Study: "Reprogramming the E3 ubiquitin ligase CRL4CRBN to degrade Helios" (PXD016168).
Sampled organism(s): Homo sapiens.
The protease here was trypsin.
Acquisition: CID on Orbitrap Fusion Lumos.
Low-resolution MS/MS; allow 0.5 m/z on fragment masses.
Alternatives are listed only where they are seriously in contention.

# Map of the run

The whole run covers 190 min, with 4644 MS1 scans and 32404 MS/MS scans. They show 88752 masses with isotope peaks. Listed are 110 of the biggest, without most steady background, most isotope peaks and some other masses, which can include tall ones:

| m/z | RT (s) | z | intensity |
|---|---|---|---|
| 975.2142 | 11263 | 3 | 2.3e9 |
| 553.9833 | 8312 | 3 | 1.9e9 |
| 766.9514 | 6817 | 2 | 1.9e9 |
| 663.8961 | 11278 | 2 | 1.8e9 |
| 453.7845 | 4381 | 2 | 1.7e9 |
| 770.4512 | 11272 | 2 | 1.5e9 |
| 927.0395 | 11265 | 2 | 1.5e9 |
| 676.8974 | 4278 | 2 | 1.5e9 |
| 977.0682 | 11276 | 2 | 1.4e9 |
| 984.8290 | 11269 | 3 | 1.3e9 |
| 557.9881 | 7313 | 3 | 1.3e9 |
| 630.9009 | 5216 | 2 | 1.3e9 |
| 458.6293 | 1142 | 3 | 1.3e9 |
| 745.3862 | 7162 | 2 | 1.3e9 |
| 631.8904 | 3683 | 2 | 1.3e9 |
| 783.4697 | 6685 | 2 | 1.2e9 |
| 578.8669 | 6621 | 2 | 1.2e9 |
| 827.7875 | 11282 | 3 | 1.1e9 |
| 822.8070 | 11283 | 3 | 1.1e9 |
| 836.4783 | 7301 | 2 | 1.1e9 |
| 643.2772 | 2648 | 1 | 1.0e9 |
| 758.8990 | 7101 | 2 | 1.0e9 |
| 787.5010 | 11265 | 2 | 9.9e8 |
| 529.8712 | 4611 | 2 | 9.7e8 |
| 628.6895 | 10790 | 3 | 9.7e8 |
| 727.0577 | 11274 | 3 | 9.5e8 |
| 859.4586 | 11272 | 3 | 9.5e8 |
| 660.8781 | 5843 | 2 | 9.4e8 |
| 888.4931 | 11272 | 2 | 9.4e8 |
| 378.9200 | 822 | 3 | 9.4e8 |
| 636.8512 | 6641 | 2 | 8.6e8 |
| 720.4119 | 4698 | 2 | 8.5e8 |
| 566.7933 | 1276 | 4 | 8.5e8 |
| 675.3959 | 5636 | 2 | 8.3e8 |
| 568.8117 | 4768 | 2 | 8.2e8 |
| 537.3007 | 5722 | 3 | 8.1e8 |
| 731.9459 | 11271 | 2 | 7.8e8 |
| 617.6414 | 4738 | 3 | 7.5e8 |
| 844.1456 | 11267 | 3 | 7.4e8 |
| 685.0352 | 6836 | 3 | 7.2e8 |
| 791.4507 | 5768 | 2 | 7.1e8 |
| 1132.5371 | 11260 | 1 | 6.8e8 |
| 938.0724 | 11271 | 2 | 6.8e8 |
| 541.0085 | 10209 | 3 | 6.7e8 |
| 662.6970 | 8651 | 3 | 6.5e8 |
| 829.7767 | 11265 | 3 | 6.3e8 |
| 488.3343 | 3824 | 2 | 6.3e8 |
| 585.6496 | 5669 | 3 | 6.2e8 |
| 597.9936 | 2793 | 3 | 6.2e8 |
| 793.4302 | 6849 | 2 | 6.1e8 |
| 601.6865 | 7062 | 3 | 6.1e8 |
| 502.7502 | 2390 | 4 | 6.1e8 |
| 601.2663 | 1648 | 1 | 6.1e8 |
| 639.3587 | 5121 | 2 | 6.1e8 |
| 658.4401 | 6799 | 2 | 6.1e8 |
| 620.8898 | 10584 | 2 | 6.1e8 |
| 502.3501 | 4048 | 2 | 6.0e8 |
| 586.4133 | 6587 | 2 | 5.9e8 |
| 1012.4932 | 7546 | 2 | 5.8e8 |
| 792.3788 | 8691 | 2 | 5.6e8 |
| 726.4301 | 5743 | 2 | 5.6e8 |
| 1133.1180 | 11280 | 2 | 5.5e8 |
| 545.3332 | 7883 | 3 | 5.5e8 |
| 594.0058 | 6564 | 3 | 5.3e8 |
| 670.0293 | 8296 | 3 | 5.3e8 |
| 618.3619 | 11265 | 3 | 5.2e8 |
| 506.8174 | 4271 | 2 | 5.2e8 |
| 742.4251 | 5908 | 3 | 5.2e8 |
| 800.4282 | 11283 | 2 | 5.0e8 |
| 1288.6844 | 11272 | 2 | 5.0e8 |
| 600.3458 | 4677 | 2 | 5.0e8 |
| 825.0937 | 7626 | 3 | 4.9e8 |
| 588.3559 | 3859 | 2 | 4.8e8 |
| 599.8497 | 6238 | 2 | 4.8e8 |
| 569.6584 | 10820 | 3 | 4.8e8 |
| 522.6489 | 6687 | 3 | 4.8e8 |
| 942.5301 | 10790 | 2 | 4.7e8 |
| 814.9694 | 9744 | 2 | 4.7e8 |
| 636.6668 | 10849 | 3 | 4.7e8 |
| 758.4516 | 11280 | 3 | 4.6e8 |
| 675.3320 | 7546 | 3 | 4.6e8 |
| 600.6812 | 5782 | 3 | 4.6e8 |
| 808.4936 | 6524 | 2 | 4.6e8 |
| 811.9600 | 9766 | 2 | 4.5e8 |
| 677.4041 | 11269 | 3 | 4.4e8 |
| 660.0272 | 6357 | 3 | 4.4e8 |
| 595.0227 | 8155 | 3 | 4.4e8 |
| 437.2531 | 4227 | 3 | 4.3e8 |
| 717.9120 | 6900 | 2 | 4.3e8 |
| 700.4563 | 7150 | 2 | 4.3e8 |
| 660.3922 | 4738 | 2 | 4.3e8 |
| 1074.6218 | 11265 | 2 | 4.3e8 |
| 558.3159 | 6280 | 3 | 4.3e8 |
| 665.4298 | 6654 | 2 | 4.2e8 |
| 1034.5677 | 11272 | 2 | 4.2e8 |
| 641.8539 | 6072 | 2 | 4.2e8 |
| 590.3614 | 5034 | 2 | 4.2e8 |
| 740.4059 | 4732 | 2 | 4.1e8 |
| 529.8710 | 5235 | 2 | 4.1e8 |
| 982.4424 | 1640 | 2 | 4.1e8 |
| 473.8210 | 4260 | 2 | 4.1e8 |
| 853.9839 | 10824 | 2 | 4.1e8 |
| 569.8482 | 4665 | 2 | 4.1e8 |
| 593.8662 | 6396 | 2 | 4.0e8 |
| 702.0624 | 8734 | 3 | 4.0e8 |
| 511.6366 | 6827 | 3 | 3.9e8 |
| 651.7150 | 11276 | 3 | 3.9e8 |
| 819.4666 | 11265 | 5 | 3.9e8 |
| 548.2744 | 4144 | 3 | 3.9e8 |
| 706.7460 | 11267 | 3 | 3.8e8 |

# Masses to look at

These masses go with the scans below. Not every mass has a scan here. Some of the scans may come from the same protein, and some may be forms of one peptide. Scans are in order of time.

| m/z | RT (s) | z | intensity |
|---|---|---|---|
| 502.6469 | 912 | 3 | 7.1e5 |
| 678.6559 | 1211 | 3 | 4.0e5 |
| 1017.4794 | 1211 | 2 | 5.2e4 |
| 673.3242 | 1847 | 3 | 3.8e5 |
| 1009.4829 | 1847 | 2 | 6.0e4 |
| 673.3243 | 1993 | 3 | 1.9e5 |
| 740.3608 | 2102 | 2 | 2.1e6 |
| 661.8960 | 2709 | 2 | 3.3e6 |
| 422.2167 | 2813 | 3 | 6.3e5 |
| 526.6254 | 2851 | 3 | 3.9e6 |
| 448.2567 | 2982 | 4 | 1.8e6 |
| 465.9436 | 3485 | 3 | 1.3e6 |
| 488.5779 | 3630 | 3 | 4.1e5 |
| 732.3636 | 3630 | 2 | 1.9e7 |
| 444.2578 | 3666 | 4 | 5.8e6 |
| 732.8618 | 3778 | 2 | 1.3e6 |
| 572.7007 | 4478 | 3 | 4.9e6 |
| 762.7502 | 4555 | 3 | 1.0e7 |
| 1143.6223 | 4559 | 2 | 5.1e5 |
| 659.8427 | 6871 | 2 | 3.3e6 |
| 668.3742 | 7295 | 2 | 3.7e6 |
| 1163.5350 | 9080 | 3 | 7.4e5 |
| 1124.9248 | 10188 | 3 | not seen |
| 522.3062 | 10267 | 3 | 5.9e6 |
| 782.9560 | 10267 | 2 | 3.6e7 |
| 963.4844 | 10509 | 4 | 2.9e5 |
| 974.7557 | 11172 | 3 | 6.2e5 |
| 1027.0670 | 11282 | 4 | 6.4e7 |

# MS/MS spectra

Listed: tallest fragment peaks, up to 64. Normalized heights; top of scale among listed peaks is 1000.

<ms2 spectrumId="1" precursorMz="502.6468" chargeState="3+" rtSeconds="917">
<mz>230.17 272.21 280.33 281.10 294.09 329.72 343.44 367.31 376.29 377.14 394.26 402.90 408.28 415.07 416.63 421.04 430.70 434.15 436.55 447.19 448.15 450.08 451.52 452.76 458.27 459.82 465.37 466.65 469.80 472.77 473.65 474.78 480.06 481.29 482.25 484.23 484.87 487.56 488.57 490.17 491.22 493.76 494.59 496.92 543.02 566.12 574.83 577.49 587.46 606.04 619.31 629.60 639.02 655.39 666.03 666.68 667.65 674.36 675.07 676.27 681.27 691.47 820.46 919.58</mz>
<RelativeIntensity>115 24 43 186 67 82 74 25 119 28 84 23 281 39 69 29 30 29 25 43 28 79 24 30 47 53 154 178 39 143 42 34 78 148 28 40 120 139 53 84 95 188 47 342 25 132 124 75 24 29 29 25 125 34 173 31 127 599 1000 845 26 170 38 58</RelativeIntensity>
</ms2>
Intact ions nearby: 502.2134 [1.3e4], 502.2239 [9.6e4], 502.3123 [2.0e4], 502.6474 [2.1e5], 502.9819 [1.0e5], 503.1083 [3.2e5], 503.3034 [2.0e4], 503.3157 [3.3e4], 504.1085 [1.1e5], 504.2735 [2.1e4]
Proposed sequence: [+229.1629]-K[+229.1629]VENSNK[+229.1629], 0.99
Source protein: A-kinase anchor protein 9 (AKAP9, Q99996)
Assignments: y1 at 376.29, y2 at 490.17, y3 at 577.49, y4 at 691.47, y5 at 820.46, y6 at 919.58, b1 at 587.46, b3++ at 408.28, b4++ at 465.37, b6++ at 566.12, y4-NH3 at 674.36, p-H2O+++ at 496.92, y1 iso1 at 377.14

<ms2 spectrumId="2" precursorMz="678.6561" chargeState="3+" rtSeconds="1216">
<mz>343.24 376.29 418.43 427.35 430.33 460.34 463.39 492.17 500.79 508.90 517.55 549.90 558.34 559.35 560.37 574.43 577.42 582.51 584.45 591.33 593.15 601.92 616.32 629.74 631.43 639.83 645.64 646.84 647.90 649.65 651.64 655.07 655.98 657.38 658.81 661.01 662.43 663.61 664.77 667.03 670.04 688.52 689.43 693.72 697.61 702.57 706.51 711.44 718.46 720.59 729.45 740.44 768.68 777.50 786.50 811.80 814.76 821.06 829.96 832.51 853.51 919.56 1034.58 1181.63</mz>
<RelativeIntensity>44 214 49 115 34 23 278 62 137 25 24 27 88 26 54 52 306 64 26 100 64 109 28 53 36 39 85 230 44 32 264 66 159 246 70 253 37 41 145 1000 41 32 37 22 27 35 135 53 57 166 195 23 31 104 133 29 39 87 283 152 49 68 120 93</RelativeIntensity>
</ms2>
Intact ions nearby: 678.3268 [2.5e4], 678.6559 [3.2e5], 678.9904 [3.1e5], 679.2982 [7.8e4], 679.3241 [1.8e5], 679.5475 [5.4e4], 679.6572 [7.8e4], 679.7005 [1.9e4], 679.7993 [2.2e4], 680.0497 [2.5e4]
Proposed sequence: [+229.1629]-ISGSGSNSDM[+15.9949]M[+15.9949]ENSK[+229.1629], 0.99
Source protein: Transcriptional regulator ATRX (ATRX, P46100)
Assignments: y1 at 376.29, y2 at 463.39, y3 at 577.42, y4 at 706.51, y5 at 853.51, y5++ at 427.35, y6++ at 500.79, y7++ at 558.34, y8++ at 601.92, y9++ at 658.81, y10++ at 702.57, b1 at 343.24, b2 at 430.33, b4 at 574.43, b5 at 631.43, b6 at 718.46, b7 at 832.51, b8 at 919.56, b8++ at 460.34, b9 at 1034.58, b10 at 1181.63, b10++ at 591.33, b11++ at 664.77, b12++ at 729.45, b13++ at 786.50, b14++ at 829.96, y3-NH3 at 560.37, y4-H2O at 688.52, y4-NH3 at 689.43, b11-H2O++ at 655.98, b12-H2O++ at 720.59, b13-H2O++ at 777.50, b14-H2O++ at 821.06

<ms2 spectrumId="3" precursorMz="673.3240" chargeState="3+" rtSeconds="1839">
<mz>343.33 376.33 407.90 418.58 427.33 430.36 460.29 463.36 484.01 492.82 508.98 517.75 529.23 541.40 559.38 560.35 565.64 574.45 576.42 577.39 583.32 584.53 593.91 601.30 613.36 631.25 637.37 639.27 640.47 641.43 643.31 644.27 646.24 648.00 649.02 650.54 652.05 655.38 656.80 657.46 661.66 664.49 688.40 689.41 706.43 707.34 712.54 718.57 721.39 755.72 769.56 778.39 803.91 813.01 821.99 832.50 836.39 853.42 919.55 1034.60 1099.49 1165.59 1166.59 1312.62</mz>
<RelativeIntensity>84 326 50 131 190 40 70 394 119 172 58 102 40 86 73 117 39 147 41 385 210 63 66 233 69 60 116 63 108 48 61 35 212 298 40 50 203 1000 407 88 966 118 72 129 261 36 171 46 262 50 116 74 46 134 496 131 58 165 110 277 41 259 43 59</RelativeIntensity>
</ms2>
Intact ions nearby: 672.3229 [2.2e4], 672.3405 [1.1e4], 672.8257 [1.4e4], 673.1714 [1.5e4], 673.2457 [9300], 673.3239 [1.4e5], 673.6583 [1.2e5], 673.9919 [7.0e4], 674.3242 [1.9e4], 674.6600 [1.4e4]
Against scan 2, this peptide measures about 16.00 Da lighter. Shared peaks include scan 2's b8++, b9, y1, y2, y3, y4, y5 and y5++. Shifted by that mass, divided by the ion's charge: scan 2's b10 to 1165.59, b10++ to 583.32, b11++ to 656.80, b12++ to 721.39, b13++ to 778.39.
Proposed sequence: [+229.1629]-ISGSGSNSDMM[+15.9949]ENSK[+229.1629], 0.99
Source protein: Transcriptional regulator ATRX (ATRX, P46100)
Assignments: y1 at 376.33, y2 at 463.36, y3 at 577.39, y4 at 706.43, y5 at 853.42, y5++ at 427.33, y6++ at 492.82, y7 at 1099.49, y8++ at 593.91, b1 at 343.33, b2 at 430.36, b6 at 718.57, b7 at 832.50, b8 at 919.55, b8++ at 460.29, b9 at 1034.60, b9++ at 517.75, b10 at 1165.59, b10++ at 583.32, b11 at 1312.62, b11++ at 656.80, b12++ at 721.39, b13++ at 778.39, b14++ at 821.99, y3-H2O at 559.38, y3-NH3 at 560.35, y4-H2O at 688.40, y4-NH3 at 689.41, y5-NH3 at 836.39, y7-H2O++ at 541.40, b5-H2O at 613.36, b7-H2O++ at 407.90, b9-H2O++ at 508.98, b11-H2O++ at 648.00, b12-H2O++ at 712.54, b13-H2O++ at 769.56, b14-H2O++ at 813.01, b4 or b10-H2O++ at 574.45, y4 iso1 at 707.34, b10 iso1 at 1166.59

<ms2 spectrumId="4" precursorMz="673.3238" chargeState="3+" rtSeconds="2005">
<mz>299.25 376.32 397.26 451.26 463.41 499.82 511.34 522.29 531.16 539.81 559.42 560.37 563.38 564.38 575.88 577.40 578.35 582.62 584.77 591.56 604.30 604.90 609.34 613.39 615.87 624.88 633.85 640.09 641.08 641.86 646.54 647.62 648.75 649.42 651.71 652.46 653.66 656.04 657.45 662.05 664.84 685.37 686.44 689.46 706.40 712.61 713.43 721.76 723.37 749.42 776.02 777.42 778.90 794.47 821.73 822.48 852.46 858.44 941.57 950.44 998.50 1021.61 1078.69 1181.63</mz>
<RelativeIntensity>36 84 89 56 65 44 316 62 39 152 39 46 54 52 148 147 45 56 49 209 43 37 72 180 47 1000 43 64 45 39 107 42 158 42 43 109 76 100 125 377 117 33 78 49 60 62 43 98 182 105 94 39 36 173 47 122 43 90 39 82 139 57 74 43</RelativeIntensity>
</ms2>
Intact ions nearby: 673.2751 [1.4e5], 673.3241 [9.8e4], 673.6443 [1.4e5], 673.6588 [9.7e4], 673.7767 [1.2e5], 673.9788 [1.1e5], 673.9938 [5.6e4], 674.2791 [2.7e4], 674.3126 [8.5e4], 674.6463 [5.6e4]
Same precursor as scan 3, but 3 min later. A modification may sit on another residue here, which would move the fragments between the two sites. The peaks in common include that scan's b12++, y1, y2, y3 and y4.
Proposed sequence: [+229.1629]-ISGSGSNSDM[+15.9949]MENSK[+229.1629], 0.85; else [+229.1629]-ISGSGSNSDMM[+15.9949]ENSK[+229.1629], 0.05
Source protein: Transcriptional regulator ATRX (ATRX, P46100)
Assignments (first sequence): y1 at 376.32, y2 at 463.41, y3 at 577.40, y4 at 706.40, b10 at 1181.63, b10++ at 591.56, b12++ at 721.76, y3-H2O at 559.42, y3-NH3 at 560.37, y4-NH3 at 689.46, b5-H2O at 613.39, y3 iso1 at 578.35

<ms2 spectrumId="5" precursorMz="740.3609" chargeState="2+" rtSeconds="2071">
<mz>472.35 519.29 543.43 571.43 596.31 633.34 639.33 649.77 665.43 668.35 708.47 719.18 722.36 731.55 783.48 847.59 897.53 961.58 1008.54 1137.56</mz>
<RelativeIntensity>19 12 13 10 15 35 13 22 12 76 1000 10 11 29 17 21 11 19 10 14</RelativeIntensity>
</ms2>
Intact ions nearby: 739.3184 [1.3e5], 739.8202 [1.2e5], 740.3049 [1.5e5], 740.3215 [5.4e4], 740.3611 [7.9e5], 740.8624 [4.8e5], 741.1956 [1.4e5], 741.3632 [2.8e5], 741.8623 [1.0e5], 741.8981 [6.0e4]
Proposed sequence: [+229.1629]-IEVM[+15.9949]ENPSC[+57.0215]R, 0.90
Source protein: AT-rich interactive domain-containing protein 2 (ARID2, Q68CP9)
Assignments: y4 at 519.29, y5 at 633.34, b5 at 847.59, b6 at 961.58, p-H2O++ at 731.55

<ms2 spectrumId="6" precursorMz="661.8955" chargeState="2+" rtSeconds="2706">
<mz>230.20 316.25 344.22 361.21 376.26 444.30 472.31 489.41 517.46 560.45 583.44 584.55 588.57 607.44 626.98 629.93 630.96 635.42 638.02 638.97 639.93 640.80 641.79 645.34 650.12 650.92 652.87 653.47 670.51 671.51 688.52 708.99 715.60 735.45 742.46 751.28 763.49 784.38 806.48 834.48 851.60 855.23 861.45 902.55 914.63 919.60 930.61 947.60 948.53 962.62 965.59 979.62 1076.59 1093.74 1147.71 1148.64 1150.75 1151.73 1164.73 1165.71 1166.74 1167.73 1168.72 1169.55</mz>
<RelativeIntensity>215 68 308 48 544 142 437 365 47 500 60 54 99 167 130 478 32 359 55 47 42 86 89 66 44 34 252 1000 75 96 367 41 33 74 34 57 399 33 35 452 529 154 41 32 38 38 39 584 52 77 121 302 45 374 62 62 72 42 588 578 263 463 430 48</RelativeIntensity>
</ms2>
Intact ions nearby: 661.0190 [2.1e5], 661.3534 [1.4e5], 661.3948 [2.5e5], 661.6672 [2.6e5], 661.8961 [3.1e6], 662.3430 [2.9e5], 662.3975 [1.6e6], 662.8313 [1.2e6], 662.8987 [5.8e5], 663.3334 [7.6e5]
Proposed sequence: [+229.1629]-NQYQALK[+229.1629], 0.99
Source protein: Claspin (CLSPN, Q9HAW4)
Assignments: y1 at 376.26, y2 at 489.41, y3 at 560.45, y4 at 688.52, y5 at 851.60, y6 at 979.62, b1 at 344.22, b2 at 472.31, b3 at 635.42, b4 at 763.49, b5 at 834.48, b6 at 947.60, y4-H2O at 670.51, y4-NH3 at 671.51, y6-NH3 at 962.62, b6-NH3 at 930.61, a1 at 316.25, a2 at 444.30, a3 at 607.44, a4 at 735.45, a5 at 806.48, a6 at 919.60, p-H2O++ at 652.87, b6 iso1 at 948.53

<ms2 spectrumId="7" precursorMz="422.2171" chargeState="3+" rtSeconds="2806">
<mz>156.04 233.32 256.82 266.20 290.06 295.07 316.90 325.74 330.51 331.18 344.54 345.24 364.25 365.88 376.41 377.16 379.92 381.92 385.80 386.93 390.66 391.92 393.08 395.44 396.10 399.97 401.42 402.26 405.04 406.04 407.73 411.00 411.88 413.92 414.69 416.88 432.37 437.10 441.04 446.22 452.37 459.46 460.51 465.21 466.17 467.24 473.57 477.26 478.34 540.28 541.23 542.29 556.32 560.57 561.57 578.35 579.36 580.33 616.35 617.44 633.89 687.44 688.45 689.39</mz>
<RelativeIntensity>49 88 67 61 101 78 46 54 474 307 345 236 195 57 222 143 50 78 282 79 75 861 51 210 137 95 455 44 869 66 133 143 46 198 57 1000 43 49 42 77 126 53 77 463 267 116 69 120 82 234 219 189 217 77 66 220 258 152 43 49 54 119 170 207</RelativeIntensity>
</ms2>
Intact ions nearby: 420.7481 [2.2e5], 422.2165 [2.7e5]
Proposed sequence: none found

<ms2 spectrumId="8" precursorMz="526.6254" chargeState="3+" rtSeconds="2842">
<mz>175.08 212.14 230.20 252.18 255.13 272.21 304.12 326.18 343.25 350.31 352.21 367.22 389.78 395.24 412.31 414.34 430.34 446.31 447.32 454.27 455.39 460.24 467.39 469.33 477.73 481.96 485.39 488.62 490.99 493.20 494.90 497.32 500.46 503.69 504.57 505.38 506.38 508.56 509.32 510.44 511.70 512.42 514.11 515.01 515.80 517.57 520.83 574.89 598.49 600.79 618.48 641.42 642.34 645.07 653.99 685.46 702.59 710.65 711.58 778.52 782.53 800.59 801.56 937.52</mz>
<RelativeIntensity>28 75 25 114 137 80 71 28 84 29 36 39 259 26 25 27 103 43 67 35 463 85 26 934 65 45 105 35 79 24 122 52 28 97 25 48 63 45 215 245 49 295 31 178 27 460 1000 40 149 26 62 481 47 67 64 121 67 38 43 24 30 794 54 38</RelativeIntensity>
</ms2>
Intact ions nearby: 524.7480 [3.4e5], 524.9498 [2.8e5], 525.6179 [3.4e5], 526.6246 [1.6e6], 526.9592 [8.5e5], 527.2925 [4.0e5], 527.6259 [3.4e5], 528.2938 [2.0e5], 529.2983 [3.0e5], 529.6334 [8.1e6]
Proposed sequence: [+229.1629]-LAALSDHNPSAPR, 0.99
Source protein: Claspin (CLSPN, Q9HAW4)
Assignments: y1 at 175.08, y2 at 272.21, y3 at 343.25, y4 at 430.34, y6 at 641.42, y7 at 778.52, y7++ at 389.78, y8++ at 447.32, b2 at 414.34, b3 at 485.39, b4 at 598.49, b5 at 685.46, b6 at 800.59, b7 at 937.52, b7++ at 469.33, b9++ at 574.89, b11++ at 653.99, b12++ at 702.59, y4-H2O at 412.31, y5-H2O at 509.32, b3-H2O at 467.39, b6-H2O at 782.53, b7-H2O++ at 460.24, b8-H2O++ at 517.57, p-H2O+++ at 520.83, y6 iso1 at 642.34, b6 iso1 at 801.56

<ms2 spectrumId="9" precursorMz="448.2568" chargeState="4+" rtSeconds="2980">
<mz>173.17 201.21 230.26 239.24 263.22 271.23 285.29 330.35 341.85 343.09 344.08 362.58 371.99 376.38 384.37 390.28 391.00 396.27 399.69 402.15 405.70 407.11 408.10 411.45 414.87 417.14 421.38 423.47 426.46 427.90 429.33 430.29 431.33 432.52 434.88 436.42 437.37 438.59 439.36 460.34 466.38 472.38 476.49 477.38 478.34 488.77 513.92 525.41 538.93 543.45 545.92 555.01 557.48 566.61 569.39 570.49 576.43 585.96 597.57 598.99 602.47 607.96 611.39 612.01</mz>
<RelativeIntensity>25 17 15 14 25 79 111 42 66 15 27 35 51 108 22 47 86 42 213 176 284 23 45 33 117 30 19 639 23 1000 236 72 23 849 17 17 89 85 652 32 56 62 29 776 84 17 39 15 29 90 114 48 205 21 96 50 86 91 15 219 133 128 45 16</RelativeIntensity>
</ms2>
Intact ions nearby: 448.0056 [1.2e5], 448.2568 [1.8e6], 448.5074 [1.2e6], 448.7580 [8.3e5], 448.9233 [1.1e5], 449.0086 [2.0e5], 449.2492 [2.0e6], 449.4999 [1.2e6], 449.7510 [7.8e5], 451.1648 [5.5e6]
Proposed sequence: [+229.1629]-TTHLM[+15.9949]FHTVTK[+229.1629], 0.99
Source protein: AT-rich interactive domain-containing protein 2 (ARID2, Q68CP9)
Assignments: y1 at 376.38, y2 at 477.38, y3 at 576.43, y7++ at 555.01, y8++ at 611.39, b3 at 569.39, b3++ at 285.29, b7++ at 557.48, b8++ at 607.96, y2-NH3 at 460.34, b8-H2O++ at 598.99, y2 iso1 at 478.34

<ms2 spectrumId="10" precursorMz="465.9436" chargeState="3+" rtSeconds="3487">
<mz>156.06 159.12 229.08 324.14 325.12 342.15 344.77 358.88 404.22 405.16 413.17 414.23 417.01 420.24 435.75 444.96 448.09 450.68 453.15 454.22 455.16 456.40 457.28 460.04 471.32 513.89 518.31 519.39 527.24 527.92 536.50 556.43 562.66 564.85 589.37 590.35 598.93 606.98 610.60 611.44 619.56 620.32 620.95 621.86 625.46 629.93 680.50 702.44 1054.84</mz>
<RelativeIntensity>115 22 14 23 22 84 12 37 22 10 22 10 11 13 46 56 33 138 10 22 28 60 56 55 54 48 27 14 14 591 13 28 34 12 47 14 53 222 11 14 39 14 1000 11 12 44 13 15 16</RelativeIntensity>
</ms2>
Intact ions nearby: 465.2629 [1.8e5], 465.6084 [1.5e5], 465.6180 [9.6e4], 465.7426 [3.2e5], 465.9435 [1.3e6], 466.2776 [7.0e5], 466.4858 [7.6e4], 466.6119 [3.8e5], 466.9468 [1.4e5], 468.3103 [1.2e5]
Proposed sequence: [+229.1629]-EK[+229.1629]PGALWH, 0.99
Source protein: Lysine-specific demethylase 3B (KDM3B, Q7LBC6) (or a close relative)
Assignments: y1 at 156.06, y2 at 342.15, y3 at 455.16, b4++ at 435.75, b5++ at 471.32, b6++ at 527.92, b7++ at 620.95, y2-H2O at 324.14, p-H2O+++ at 460.04, imm W at 159.12

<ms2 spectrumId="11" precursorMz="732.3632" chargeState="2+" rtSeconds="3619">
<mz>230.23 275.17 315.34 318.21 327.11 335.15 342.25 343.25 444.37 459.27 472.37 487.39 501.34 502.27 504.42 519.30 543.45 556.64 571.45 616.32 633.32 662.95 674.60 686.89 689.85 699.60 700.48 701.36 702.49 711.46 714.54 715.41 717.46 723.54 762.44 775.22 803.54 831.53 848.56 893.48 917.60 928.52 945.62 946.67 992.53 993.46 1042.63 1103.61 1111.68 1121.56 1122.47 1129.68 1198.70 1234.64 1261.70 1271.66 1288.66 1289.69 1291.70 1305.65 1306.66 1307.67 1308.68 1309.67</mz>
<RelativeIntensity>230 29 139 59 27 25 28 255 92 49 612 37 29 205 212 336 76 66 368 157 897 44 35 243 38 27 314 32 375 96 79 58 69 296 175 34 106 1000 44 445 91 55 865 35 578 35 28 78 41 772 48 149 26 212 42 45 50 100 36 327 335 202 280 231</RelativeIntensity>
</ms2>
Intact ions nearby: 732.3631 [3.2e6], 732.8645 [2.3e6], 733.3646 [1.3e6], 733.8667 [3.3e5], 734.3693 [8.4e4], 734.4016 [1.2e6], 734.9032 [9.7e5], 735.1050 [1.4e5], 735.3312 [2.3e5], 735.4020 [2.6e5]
Compared with scan 5, this peptide measures about 16.00 Da lighter. Recurring here: scan 5's y4 and y5. Moved by the same mass: scan 5's b5 to 831.53, b6 to 945.62.
Proposed sequence: [+229.1629]-IEVMENPSC[+57.0215]R, 0.99
Source protein: AT-rich interactive domain-containing protein 2 (ARID2, Q68CP9)
Assignments: y2 at 335.15, y4 at 519.30, y5 at 633.32, y6 at 762.44, y7 at 893.48, y8 at 992.53, y9 at 1121.56, b1 at 343.25, b2 at 472.37, b3 at 571.45, b4 at 702.49, b5 at 831.53, b6 at 945.62, b7 at 1042.63, b8 at 1129.68, b9 at 1289.69, y2-NH3 at 318.21, y4-H2O at 501.34, y4-NH3 at 502.27, y5-NH3 at 616.32, y9-H2O at 1103.61, b6-NH3 at 928.52, b8-H2O at 1111.68, b9-H2O at 1271.66, a1 at 315.34, a2 at 444.37, a3 at 543.45, a4 at 674.60, a5 at 803.54, a6 at 917.60, a9 at 1261.70, p-H2O++ at 723.54, b6 iso1 at 946.67, y8 iso1 at 993.46, y9 iso1 at 1122.47

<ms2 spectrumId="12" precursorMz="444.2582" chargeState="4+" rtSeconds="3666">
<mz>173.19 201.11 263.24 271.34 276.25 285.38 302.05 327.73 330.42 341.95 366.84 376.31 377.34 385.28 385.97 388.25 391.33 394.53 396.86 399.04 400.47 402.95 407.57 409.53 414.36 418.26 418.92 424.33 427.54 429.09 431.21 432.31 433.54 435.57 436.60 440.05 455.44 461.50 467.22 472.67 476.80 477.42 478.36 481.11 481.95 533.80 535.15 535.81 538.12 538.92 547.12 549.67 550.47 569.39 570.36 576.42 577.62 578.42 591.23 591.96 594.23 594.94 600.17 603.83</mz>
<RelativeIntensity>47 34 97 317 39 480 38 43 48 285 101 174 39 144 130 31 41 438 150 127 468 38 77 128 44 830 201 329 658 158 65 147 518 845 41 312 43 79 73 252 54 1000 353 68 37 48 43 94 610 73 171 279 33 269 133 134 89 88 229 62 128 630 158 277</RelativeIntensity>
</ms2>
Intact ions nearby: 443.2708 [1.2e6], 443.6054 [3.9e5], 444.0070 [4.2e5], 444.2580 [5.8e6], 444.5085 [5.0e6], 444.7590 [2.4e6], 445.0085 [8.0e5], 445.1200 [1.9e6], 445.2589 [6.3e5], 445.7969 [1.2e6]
Against scan 9, the neutral mass is about 15.99 Da lighter. The peaks in common include that scan's b3, b3++, y1, y2 and y3. Shifted by that mass, divided by the ion's charge: scan 9's b7++ to 549.67, b8++ to 600.17, y7++ to 547.12, y8++ to 603.83.
Proposed sequence: [+229.1629]-TTHLMFHTVTK[+229.1629], 0.99
Source protein: AT-rich interactive domain-containing protein 2 (ARID2, Q68CP9)
Assignments: y1 at 376.31, y2 at 477.42, y3 at 576.42, y7++ at 547.12, y8++ at 603.83, b2 at 432.31, b3 at 569.39, b3++ at 285.38, b4++ at 341.95, b7++ at 549.67, b8++ at 600.17, b8+++ at 400.47, b9+++ at 433.54, b2-H2O at 414.36, p-H2O++++ at 440.05, y1 iso1 at 377.34, y2 iso1 at 478.36, b3 iso1 at 570.36

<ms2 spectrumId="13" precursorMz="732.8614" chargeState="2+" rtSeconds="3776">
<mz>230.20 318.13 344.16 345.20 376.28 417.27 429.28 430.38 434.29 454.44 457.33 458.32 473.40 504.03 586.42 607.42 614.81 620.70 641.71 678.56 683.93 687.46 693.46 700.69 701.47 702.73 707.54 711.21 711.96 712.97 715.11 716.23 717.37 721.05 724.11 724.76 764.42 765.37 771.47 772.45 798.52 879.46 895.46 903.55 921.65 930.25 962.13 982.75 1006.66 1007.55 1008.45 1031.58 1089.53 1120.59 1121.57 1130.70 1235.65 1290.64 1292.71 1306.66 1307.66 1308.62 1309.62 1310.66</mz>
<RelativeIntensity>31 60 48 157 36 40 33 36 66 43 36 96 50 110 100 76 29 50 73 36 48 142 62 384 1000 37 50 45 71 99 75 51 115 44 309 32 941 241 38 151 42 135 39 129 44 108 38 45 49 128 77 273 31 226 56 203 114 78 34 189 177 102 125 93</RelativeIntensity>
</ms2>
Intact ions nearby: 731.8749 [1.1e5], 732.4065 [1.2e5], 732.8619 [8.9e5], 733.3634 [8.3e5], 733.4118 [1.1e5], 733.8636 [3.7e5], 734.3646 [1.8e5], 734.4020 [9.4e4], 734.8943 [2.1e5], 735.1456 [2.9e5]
Proposed sequence: [+229.1629]-N[+0.9840]LQDAMQVC[+57.0215]R, 0.90; else [+229.1629]-NLQ[+0.9840]DAMQVC[+57.0215]R, 0.05
Source protein: T-complex protein 1 subunit gamma (CCT3, P49368)
Assignments (first sequence): y3 at 434.29, y5 at 693.46, y6 at 764.42, y7 at 879.46, y8 at 1007.55, y9 at 1120.59, b1 at 345.20, b2 at 458.32, b3 at 586.42, b4 at 701.47, b5 at 772.45, b6 at 903.55, b7 at 1031.58, b8 at 1130.70, b9 at 1290.64, y2-NH3 at 318.13, y3-NH3 at 417.27, a2 at 430.38, p-H2O++ at 724.11, y6 iso1 at 765.37, y8 iso1 at 1008.45, y9 iso1 at 1121.57

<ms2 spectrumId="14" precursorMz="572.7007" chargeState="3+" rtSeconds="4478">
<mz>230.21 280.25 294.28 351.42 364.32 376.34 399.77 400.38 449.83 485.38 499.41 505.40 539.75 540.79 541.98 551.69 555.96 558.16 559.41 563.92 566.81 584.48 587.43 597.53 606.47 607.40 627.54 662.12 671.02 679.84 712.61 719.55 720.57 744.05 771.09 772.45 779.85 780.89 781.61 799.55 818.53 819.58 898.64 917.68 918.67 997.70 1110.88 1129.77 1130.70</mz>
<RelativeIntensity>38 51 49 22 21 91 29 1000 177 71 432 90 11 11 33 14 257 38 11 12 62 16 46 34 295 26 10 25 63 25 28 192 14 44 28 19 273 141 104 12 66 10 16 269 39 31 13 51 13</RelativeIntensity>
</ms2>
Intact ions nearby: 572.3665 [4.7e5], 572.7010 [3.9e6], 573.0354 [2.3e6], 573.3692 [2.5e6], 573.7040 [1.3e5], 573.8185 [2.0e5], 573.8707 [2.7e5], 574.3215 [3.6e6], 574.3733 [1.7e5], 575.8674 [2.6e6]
Proposed sequence: [+229.1629]-K[+229.1629]PDVVITEK[+229.1629], 0.99
Source protein: T-complex protein 1 subunit gamma (CCT3, P49368)
Assignments: y1 at 376.34, y2 at 505.40, y3 at 606.47, y4 at 719.55, y5 at 818.53, y6 at 917.68, y8 at 1129.77, b1 at 587.43, b1++ at 294.28, b3 at 799.55, b3++ at 400.38, b4 at 898.64, b4++ at 449.83, b5 at 997.70, b5++ at 499.41, b6 at 1110.88, b6++ at 555.96, b8++ at 671.02, y4-H2O++ at 351.42, b3-H2O at 781.61, b7-H2O++ at 597.53, b8-H2O++ at 662.12, p-H2O+++ at 566.81, y3 iso1 at 607.40, y4 iso1 at 720.57, y5 iso1 at 819.58, y6 iso1 at 918.67, y8 iso1 at 1130.70

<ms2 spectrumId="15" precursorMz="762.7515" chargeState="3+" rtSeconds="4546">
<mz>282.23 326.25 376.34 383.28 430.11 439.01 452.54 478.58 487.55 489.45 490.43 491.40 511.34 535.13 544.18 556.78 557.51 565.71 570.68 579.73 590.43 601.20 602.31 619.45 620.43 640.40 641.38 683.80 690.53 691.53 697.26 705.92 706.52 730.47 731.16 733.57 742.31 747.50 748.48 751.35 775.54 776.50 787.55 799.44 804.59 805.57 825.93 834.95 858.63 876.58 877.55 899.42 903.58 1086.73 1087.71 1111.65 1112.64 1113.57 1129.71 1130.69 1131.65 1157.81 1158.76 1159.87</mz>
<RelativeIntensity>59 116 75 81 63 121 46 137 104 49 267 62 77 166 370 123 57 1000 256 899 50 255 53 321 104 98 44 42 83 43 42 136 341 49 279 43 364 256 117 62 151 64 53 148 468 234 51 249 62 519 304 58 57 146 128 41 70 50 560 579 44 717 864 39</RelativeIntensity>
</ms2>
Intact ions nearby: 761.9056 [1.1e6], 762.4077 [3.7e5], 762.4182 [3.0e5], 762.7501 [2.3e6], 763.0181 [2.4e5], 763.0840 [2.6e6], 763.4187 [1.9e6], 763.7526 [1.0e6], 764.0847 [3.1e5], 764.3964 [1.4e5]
Proposed sequence: [+229.1629]-STATGQTPLAPEVGGAENK[+229.1629], 0.99
Source protein: Lysine-specific demethylase 3B (KDM3B, Q7LBC6)
Assignments: y1 at 376.34, y2 at 490.43, y3 at 619.45, y4 at 690.53, y5 at 747.50, y6 at 804.59, y7 at 903.58, y7++ at 452.54, y9 at 1129.71, y9++ at 565.71, y10++ at 601.20, y12++ at 705.92, b3 at 489.45, b4 at 590.43, b6 at 775.54, b7 at 876.58, b7++ at 439.01, b8++ at 487.55, b9 at 1086.73, b9++ at 544.18, b10 at 1157.81, b10++ at 579.73, b13++ at 742.31, y5-NH3 at 730.47, y6-NH3 at 787.55, y9-H2O at 1111.65, y9-NH3 at 1112.64, b7-H2O at 858.63, b9-H2O++ at 535.13, b10-H2O++ at 570.68, y2 iso1 at 491.40, y3 iso1 at 620.43, y4 iso1 at 691.53, y5 iso1 at 748.48, b6 iso1 at 776.50, y6 iso1 at 805.57, b7 iso1 at 877.55, b9 iso1 at 1087.71, y9-NH3 iso1 at 1113.57

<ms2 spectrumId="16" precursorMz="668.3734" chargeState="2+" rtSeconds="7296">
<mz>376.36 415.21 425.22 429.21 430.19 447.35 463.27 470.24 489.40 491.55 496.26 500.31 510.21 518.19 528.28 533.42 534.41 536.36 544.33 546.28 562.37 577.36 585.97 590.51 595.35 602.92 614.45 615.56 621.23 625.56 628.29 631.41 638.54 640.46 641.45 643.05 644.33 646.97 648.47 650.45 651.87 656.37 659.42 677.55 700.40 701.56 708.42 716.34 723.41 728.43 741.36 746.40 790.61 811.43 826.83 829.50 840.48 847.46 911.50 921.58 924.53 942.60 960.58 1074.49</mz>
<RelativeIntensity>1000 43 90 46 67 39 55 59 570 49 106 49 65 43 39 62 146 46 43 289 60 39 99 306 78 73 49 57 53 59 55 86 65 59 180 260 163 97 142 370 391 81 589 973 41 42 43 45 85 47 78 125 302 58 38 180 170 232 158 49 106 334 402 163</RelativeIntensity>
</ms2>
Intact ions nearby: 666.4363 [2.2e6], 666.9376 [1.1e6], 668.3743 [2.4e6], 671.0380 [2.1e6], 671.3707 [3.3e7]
Proposed sequence: ALDDMISTLK[+229.1629], 0.99
Source protein: T-complex protein 1 subunit gamma (CCT3, P49368)
Assignments: y1 at 376.36, y2 at 489.40, y3 at 590.51, y4 at 677.55, y5 at 790.61, y6 at 921.58, b4 at 415.21, b5 at 546.28, b7 at 746.40, b8 at 847.46, b9 at 960.58, b5-H2O at 528.28, b6-H2O at 641.45, b7-H2O at 728.43, b8-H2O at 829.50, b9-H2O at 942.60, a6 at 631.41

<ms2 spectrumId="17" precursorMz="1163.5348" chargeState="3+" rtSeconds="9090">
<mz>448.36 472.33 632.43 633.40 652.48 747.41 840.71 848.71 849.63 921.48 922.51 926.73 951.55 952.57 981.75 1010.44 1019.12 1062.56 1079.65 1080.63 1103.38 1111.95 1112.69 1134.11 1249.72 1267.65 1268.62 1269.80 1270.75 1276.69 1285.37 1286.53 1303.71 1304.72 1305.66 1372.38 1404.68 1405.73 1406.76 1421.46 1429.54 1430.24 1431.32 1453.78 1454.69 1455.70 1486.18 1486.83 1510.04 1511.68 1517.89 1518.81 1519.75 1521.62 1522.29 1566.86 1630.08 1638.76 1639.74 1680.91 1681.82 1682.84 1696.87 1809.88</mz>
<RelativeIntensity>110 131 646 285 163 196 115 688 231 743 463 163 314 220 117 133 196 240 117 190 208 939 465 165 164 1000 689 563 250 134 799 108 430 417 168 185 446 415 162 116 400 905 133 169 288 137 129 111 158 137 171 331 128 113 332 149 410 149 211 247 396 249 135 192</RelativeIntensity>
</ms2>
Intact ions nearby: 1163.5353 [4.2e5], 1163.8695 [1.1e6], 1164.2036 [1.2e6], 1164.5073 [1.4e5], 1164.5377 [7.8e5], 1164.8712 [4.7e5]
Proposed sequence: [+229.1629]-EIC[+57.0215]SSDSGSDWGQGIYLTHSQGFDIASEGR, 0.99
Source protein: A-kinase anchor protein 9 (AKAP9, Q99996)
Assignments: y4 at 448.36, y7 at 747.41, y9 at 951.55, y10 at 1079.65, y12 at 1303.71, y12++ at 652.48, y13 at 1404.68, y14 at 1517.89, y15 at 1680.91, y20++ at 1111.95, b2 at 472.33, b6 at 921.48, b10 at 1267.65, b11 at 1453.78, b13 at 1638.76, b26++ at 1521.62, y10-NH3 at 1062.56, y6 or b3 at 632.43, y27++ or b24++ at 1429.54, b6 iso1 at 922.51, y9 iso1 at 952.57, b10 iso1 at 1268.62, y12 iso1 at 1304.72, y13 iso1 at 1405.73

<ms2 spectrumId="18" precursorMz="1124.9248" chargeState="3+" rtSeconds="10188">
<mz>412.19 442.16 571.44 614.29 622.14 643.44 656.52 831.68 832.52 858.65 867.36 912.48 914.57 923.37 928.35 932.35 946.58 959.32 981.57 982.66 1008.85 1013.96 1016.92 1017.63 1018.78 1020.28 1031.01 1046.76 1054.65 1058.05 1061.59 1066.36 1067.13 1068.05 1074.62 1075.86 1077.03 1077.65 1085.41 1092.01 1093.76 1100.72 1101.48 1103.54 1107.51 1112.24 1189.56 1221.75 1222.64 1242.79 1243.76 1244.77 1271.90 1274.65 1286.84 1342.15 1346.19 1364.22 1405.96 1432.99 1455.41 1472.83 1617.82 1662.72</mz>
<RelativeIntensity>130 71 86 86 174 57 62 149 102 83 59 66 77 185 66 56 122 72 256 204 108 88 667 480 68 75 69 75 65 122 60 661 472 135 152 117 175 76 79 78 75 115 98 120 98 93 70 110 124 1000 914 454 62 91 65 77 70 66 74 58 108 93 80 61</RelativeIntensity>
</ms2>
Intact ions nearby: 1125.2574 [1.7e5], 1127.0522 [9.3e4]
Proposed sequence: [+229.1629]-IVTISDPNNAGC[+57.0215]SATMVAVPAGADPSTVAK[+229.1629], 0.90
Source protein: AT-rich interactive domain-containing protein 2 (ARID2, Q68CP9)
Assignments: y6 at 831.68, y7 at 946.58, y8 at 1017.63, y9 at 1074.62, y11 at 1242.79, y11++ at 622.14, b4 at 656.52, b6 at 858.65, b18++ at 1016.92, b19++ at 1066.36, b24++ at 1271.90, y6 iso1 at 832.52, y8 iso1 at 1018.78, y11 iso1 at 1243.76

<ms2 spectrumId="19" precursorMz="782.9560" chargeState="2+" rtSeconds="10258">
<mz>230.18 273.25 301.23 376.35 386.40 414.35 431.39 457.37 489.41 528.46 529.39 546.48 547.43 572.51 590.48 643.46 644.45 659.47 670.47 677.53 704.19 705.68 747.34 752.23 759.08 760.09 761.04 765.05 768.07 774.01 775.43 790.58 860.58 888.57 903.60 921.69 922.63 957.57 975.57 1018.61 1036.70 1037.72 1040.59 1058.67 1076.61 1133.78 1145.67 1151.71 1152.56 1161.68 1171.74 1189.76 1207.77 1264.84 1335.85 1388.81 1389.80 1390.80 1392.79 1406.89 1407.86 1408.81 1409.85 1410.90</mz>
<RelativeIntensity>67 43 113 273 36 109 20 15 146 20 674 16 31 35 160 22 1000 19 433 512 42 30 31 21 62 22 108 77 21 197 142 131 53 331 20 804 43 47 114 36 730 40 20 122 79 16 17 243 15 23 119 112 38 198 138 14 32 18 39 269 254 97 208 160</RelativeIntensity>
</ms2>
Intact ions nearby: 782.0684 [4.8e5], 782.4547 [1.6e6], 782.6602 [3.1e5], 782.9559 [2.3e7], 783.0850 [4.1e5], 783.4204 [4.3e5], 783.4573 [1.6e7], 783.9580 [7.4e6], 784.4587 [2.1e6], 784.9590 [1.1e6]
Against scan 16, this peptide measures about 229.17 Da heavier. Shared peaks include scan 16's y1, y2, y3, y4, y5 and y6. Moved by the same mass: that scan's b4 to 644.45, b5 to 775.43, b7 to 975.57, b8 to 1076.61, b9 to 1189.76.
Proposed sequence: [+229.1629]-ALDDMISTLK[+229.1629], 0.99
Source protein: T-complex protein 1 subunit gamma (CCT3, P49368)
Assignments: y1 at 376.35, y2 at 489.41, y3 at 590.48, y4 at 677.53, y5 at 790.58, y6 at 921.69, y7 at 1036.70, y8 at 1151.71, y9 at 1264.84, b1 at 301.23, b2 at 414.35, b3 at 529.39, b4 at 644.45, b5 at 775.43, b6 at 888.57, b7 at 975.57, b8 at 1076.61, b9 at 1189.76, y3-H2O at 572.51, y4-H2O at 659.47, y6-H2O at 903.60, y7-H2O at 1018.61, y8-H2O at 1133.78, b7-H2O at 957.57, b8-H2O at 1058.67, b9-H2O at 1171.74, a1 at 273.25, a2 at 386.40, a6 at 860.58, a9 at 1161.68, p-H2O++ at 774.01, y6 iso1 at 922.63, y7 iso1 at 1037.72, y8 iso1 at 1152.56

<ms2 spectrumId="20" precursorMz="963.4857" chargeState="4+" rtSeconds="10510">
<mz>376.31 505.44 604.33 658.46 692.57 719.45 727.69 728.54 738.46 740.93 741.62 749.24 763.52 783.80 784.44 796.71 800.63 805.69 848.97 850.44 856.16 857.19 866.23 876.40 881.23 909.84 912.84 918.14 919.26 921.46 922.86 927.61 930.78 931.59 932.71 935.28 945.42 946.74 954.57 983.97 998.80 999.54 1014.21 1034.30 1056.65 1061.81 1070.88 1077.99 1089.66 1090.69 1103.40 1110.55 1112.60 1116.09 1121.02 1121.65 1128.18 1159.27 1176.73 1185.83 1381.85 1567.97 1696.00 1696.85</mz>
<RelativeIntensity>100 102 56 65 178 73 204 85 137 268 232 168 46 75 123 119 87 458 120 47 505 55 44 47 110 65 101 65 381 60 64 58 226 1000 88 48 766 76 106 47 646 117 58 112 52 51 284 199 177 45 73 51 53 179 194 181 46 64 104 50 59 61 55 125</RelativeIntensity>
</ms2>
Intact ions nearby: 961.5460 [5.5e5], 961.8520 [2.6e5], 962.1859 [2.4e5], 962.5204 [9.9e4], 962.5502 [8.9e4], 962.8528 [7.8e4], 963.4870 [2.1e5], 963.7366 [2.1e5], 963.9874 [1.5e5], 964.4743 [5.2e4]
Proposed sequence: [+229.1629]-VSIENM[+15.9949]GLYEDLSSAGDITEPHSQALQDVEK[+229.1629] isolated at M+1, 0.95
Source protein: Fanconi anemia group A protein (FANCA, O15360)
Assignments: y1 at 376.31, y2 at 505.44, y3 at 604.33, y4 at 719.45, y10++ at 692.57, y11++ at 740.93, y13++ at 856.16, y14++ at 912.84, y16++ at 998.80, y17++ at 1034.30, y18++ at 1077.99, y23+++ at 921.46, b4 at 658.46, b8 at 1089.66, b13 at 1696.85, b13++ at 848.97, b17++ at 1014.21, b18++ at 1070.88, b20++ at 1185.83, b20-H2O++ at 1176.73, y12++ or b12++ at 805.69, b15-H2O++ or b6 at 919.26, b19++ or y19++ at 1121.02, b8 iso1 at 1090.69

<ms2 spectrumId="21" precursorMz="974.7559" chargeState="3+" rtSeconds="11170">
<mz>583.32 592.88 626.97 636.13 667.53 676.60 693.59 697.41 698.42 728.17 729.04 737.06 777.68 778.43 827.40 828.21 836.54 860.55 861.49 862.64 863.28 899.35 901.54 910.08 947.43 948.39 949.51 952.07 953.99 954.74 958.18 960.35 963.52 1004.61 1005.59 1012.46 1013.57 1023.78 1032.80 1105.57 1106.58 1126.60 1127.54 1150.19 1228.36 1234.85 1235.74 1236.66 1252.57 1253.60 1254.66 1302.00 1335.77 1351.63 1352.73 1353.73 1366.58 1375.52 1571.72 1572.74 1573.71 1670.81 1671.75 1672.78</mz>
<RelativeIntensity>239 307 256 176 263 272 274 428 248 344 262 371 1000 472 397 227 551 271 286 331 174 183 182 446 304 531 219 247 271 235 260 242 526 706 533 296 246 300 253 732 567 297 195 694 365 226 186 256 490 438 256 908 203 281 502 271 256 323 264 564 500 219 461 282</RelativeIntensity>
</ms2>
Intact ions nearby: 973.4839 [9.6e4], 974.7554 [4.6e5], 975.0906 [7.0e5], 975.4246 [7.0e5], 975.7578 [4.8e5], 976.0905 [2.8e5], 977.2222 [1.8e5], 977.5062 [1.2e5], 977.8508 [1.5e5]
Proposed sequence: [+229.1629]-FEC[+57.0215]C[+57.0215]WNGSDSVVM[+15.9949]TGSYNNFFR, 0.90
Source protein: Serine/threonine-protein phosphatase 2A 55 kDa regulatory subunit B alpha isoform (PPP2R2A, P63151)
Assignments: y4 at 583.32, y5 at 697.41, y6 at 860.55, y7 at 947.43, y8 at 1004.61, y9 at 1105.57, y10 at 1252.57, y10++ at 626.97, y11 at 1351.63, y11++ at 676.60, y16++ at 899.35, b5 at 1012.46, b6 at 1126.60, b11 at 1571.72, b12 at 1670.81, b14++ at 960.35, y11-H2O++ at 667.53, y15-H2O++ at 861.49, y5 iso1 at 698.42, y8 iso1 at 1005.59, y9 iso1 at 1106.58, b6 iso1 at 1127.54, y10 iso1 at 1253.60

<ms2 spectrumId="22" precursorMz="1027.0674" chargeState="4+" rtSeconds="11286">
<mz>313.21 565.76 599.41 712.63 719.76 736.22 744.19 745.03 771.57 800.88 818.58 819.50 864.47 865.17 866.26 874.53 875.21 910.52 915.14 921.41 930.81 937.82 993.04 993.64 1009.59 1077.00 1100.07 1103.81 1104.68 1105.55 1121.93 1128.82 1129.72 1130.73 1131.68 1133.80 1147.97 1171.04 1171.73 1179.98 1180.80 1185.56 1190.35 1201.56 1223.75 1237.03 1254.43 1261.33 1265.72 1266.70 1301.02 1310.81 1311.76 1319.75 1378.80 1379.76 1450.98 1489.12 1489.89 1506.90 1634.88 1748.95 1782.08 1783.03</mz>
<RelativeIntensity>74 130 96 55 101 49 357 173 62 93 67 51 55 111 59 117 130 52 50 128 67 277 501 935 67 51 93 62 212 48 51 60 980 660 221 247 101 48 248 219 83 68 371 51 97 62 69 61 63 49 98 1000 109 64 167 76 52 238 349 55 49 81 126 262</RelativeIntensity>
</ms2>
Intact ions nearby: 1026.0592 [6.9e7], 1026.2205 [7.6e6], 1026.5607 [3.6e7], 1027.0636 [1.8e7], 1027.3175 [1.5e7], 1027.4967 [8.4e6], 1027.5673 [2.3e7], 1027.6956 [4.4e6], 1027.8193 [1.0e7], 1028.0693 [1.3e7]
Relative to scan 14, this peptide measures about 2389.16 Da heavier. The peaks in common include that scan's y5 and y8. Shifted by that mass, divided by the ion's charge: scan 14's b1++ to 1489.12 (b20++ here).
Proposed sequence: [+229.1629]-ILQMEEEYIQQLC[+57.0215]EDIIQLK[+229.1629]PDVVITEK[+229.1629], 0.99
Source protein: T-complex protein 1 subunit gamma (CCT3, P49368)
Assignments: y5 at 818.58, y8 at 1129.72, y8++ at 565.76, y9++ at 744.19, y10++ at 800.88, y11++ at 864.47, y12++ at 921.41, y15++ at 1100.07, y16++ at 1179.98, b8 at 1265.72, b9 at 1378.80, b10 at 1506.90, b11 at 1634.88, b12++ at 874.53, b20++ at 1489.12, b10-NH3 at 1489.89, y8 iso1 at 1130.73, b8 iso1 at 1266.70, b9 iso1 at 1379.76

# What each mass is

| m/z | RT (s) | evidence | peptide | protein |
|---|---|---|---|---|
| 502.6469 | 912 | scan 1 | [+229.1629]-K[+229.1629]VENSNK[+229.1629] | AKAP9 |
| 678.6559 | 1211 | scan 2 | [+229.1629]-ISGSGSNSDM[+15.9949]M[+15.9949]ENSK[+229.1629] | ATRX |
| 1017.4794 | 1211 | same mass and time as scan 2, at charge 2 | [+229.1629]-ISGSGSNSDM[+15.9949]M[+15.9949]ENSK[+229.1629] | ATRX |
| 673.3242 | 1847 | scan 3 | [+229.1629]-ISGSGSNSDMM[+15.9949]ENSK[+229.1629] | ATRX |
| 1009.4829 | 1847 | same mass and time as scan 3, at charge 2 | [+229.1629]-ISGSGSNSDMM[+15.9949]ENSK[+229.1629] | ATRX |
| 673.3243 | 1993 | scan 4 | [+229.1629]-ISGSGSNSDM[+15.9949]MENSK[+229.1629] (site uncertain) | ATRX |
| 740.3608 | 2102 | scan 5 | [+229.1629]-IEVM[+15.9949]ENPSC[+57.0215]R | ARID2 |
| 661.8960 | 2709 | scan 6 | [+229.1629]-NQYQALK[+229.1629] | CLSPN |
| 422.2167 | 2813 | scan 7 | unknown | - |
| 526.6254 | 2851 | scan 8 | [+229.1629]-LAALSDHNPSAPR | CLSPN |
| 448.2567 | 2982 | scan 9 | [+229.1629]-TTHLM[+15.9949]FHTVTK[+229.1629] | ARID2 |
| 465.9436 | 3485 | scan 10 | [+229.1629]-EK[+229.1629]PGALWH | KDM3B (or a close relative) |
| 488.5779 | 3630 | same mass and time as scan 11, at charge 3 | [+229.1629]-IEVMENPSC[+57.0215]R | ARID2 |
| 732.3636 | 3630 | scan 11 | [+229.1629]-IEVMENPSC[+57.0215]R | ARID2 |
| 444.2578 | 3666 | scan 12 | [+229.1629]-TTHLMFHTVTK[+229.1629] | ARID2 |
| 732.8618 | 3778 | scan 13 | [+229.1629]-N[+0.9840]LQDAMQVC[+57.0215]R (site uncertain) | CCT3 |
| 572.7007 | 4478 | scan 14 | [+229.1629]-K[+229.1629]PDVVITEK[+229.1629] | CCT3 |
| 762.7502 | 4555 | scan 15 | [+229.1629]-STATGQTPLAPEVGGAENK[+229.1629] | KDM3B |
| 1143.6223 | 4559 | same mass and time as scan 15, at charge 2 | [+229.1629]-STATGQTPLAPEVGGAENK[+229.1629] | KDM3B |
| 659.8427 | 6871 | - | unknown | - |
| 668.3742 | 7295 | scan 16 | ALDDMISTLK[+229.1629] | CCT3 |
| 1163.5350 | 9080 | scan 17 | [+229.1629]-EIC[+57.0215]SSDSGSDWGQGIYLTHSQGFDIASEGR | AKAP9 |
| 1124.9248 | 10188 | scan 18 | [+229.1629]-IVTISDPNNAGC[+57.0215]SATMVAVPAGADPSTVAK[+229.1629] | ARID2 |
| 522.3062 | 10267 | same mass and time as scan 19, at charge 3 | [+229.1629]-ALDDMISTLK[+229.1629] | CCT3 |
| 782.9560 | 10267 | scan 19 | [+229.1629]-ALDDMISTLK[+229.1629] | CCT3 |
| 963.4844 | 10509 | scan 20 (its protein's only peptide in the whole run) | [+229.1629]-VSIENM[+15.9949]GLYEDLSSAGDITEPHSQALQDVEK[+229.1629] isolated at M+1 | FANCA (rests on one peptide) |
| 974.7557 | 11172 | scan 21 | [+229.1629]-FEC[+57.0215]C[+57.0215]WNGSDSVVM[+15.9949]TGSYNNFFR | PPP2R2A |
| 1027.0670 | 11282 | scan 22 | [+229.1629]-ILQMEEEYIQQLC[+57.0215]EDIIQLK[+229.1629]PDVVITEK[+229.1629] | CCT3 |

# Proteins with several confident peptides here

- Scans 1 and 17: 2 peptides of A-kinase anchor protein 9 (AKAP9, Q99996). These scans cover residues 315-321 and 2899-2928 of its 3907 residues.
- Scans 5, 9, 11, 12 and 18: 3 peptides of AT-rich interactive domain-containing protein 2 (ARID2, Q68CP9). These scans cover residues 351-361, 1263-1272 and 1538-1567 of its 1835 residues.
- Scans 6 and 8: 2 peptides of Claspin (CLSPN, Q9HAW4). These scans cover residues 885-891 and 1266-1278 of its 1339 residues.
- Scans 10 and 15: 2 peptides of Lysine-specific demethylase 3B (KDM3B, Q7LBC6). These scans cover residues 386-404 and 1608-1615 of its 1761 residues. 1 of the peptides could also come from a close relative.
- Scans 13, 14, 16, 19 and 22: 4 peptides of T-complex protein 1 subunit gamma (CCT3, P49368). These scans cover residues 129-138, 267-294 and 390-399 of its 545 residues.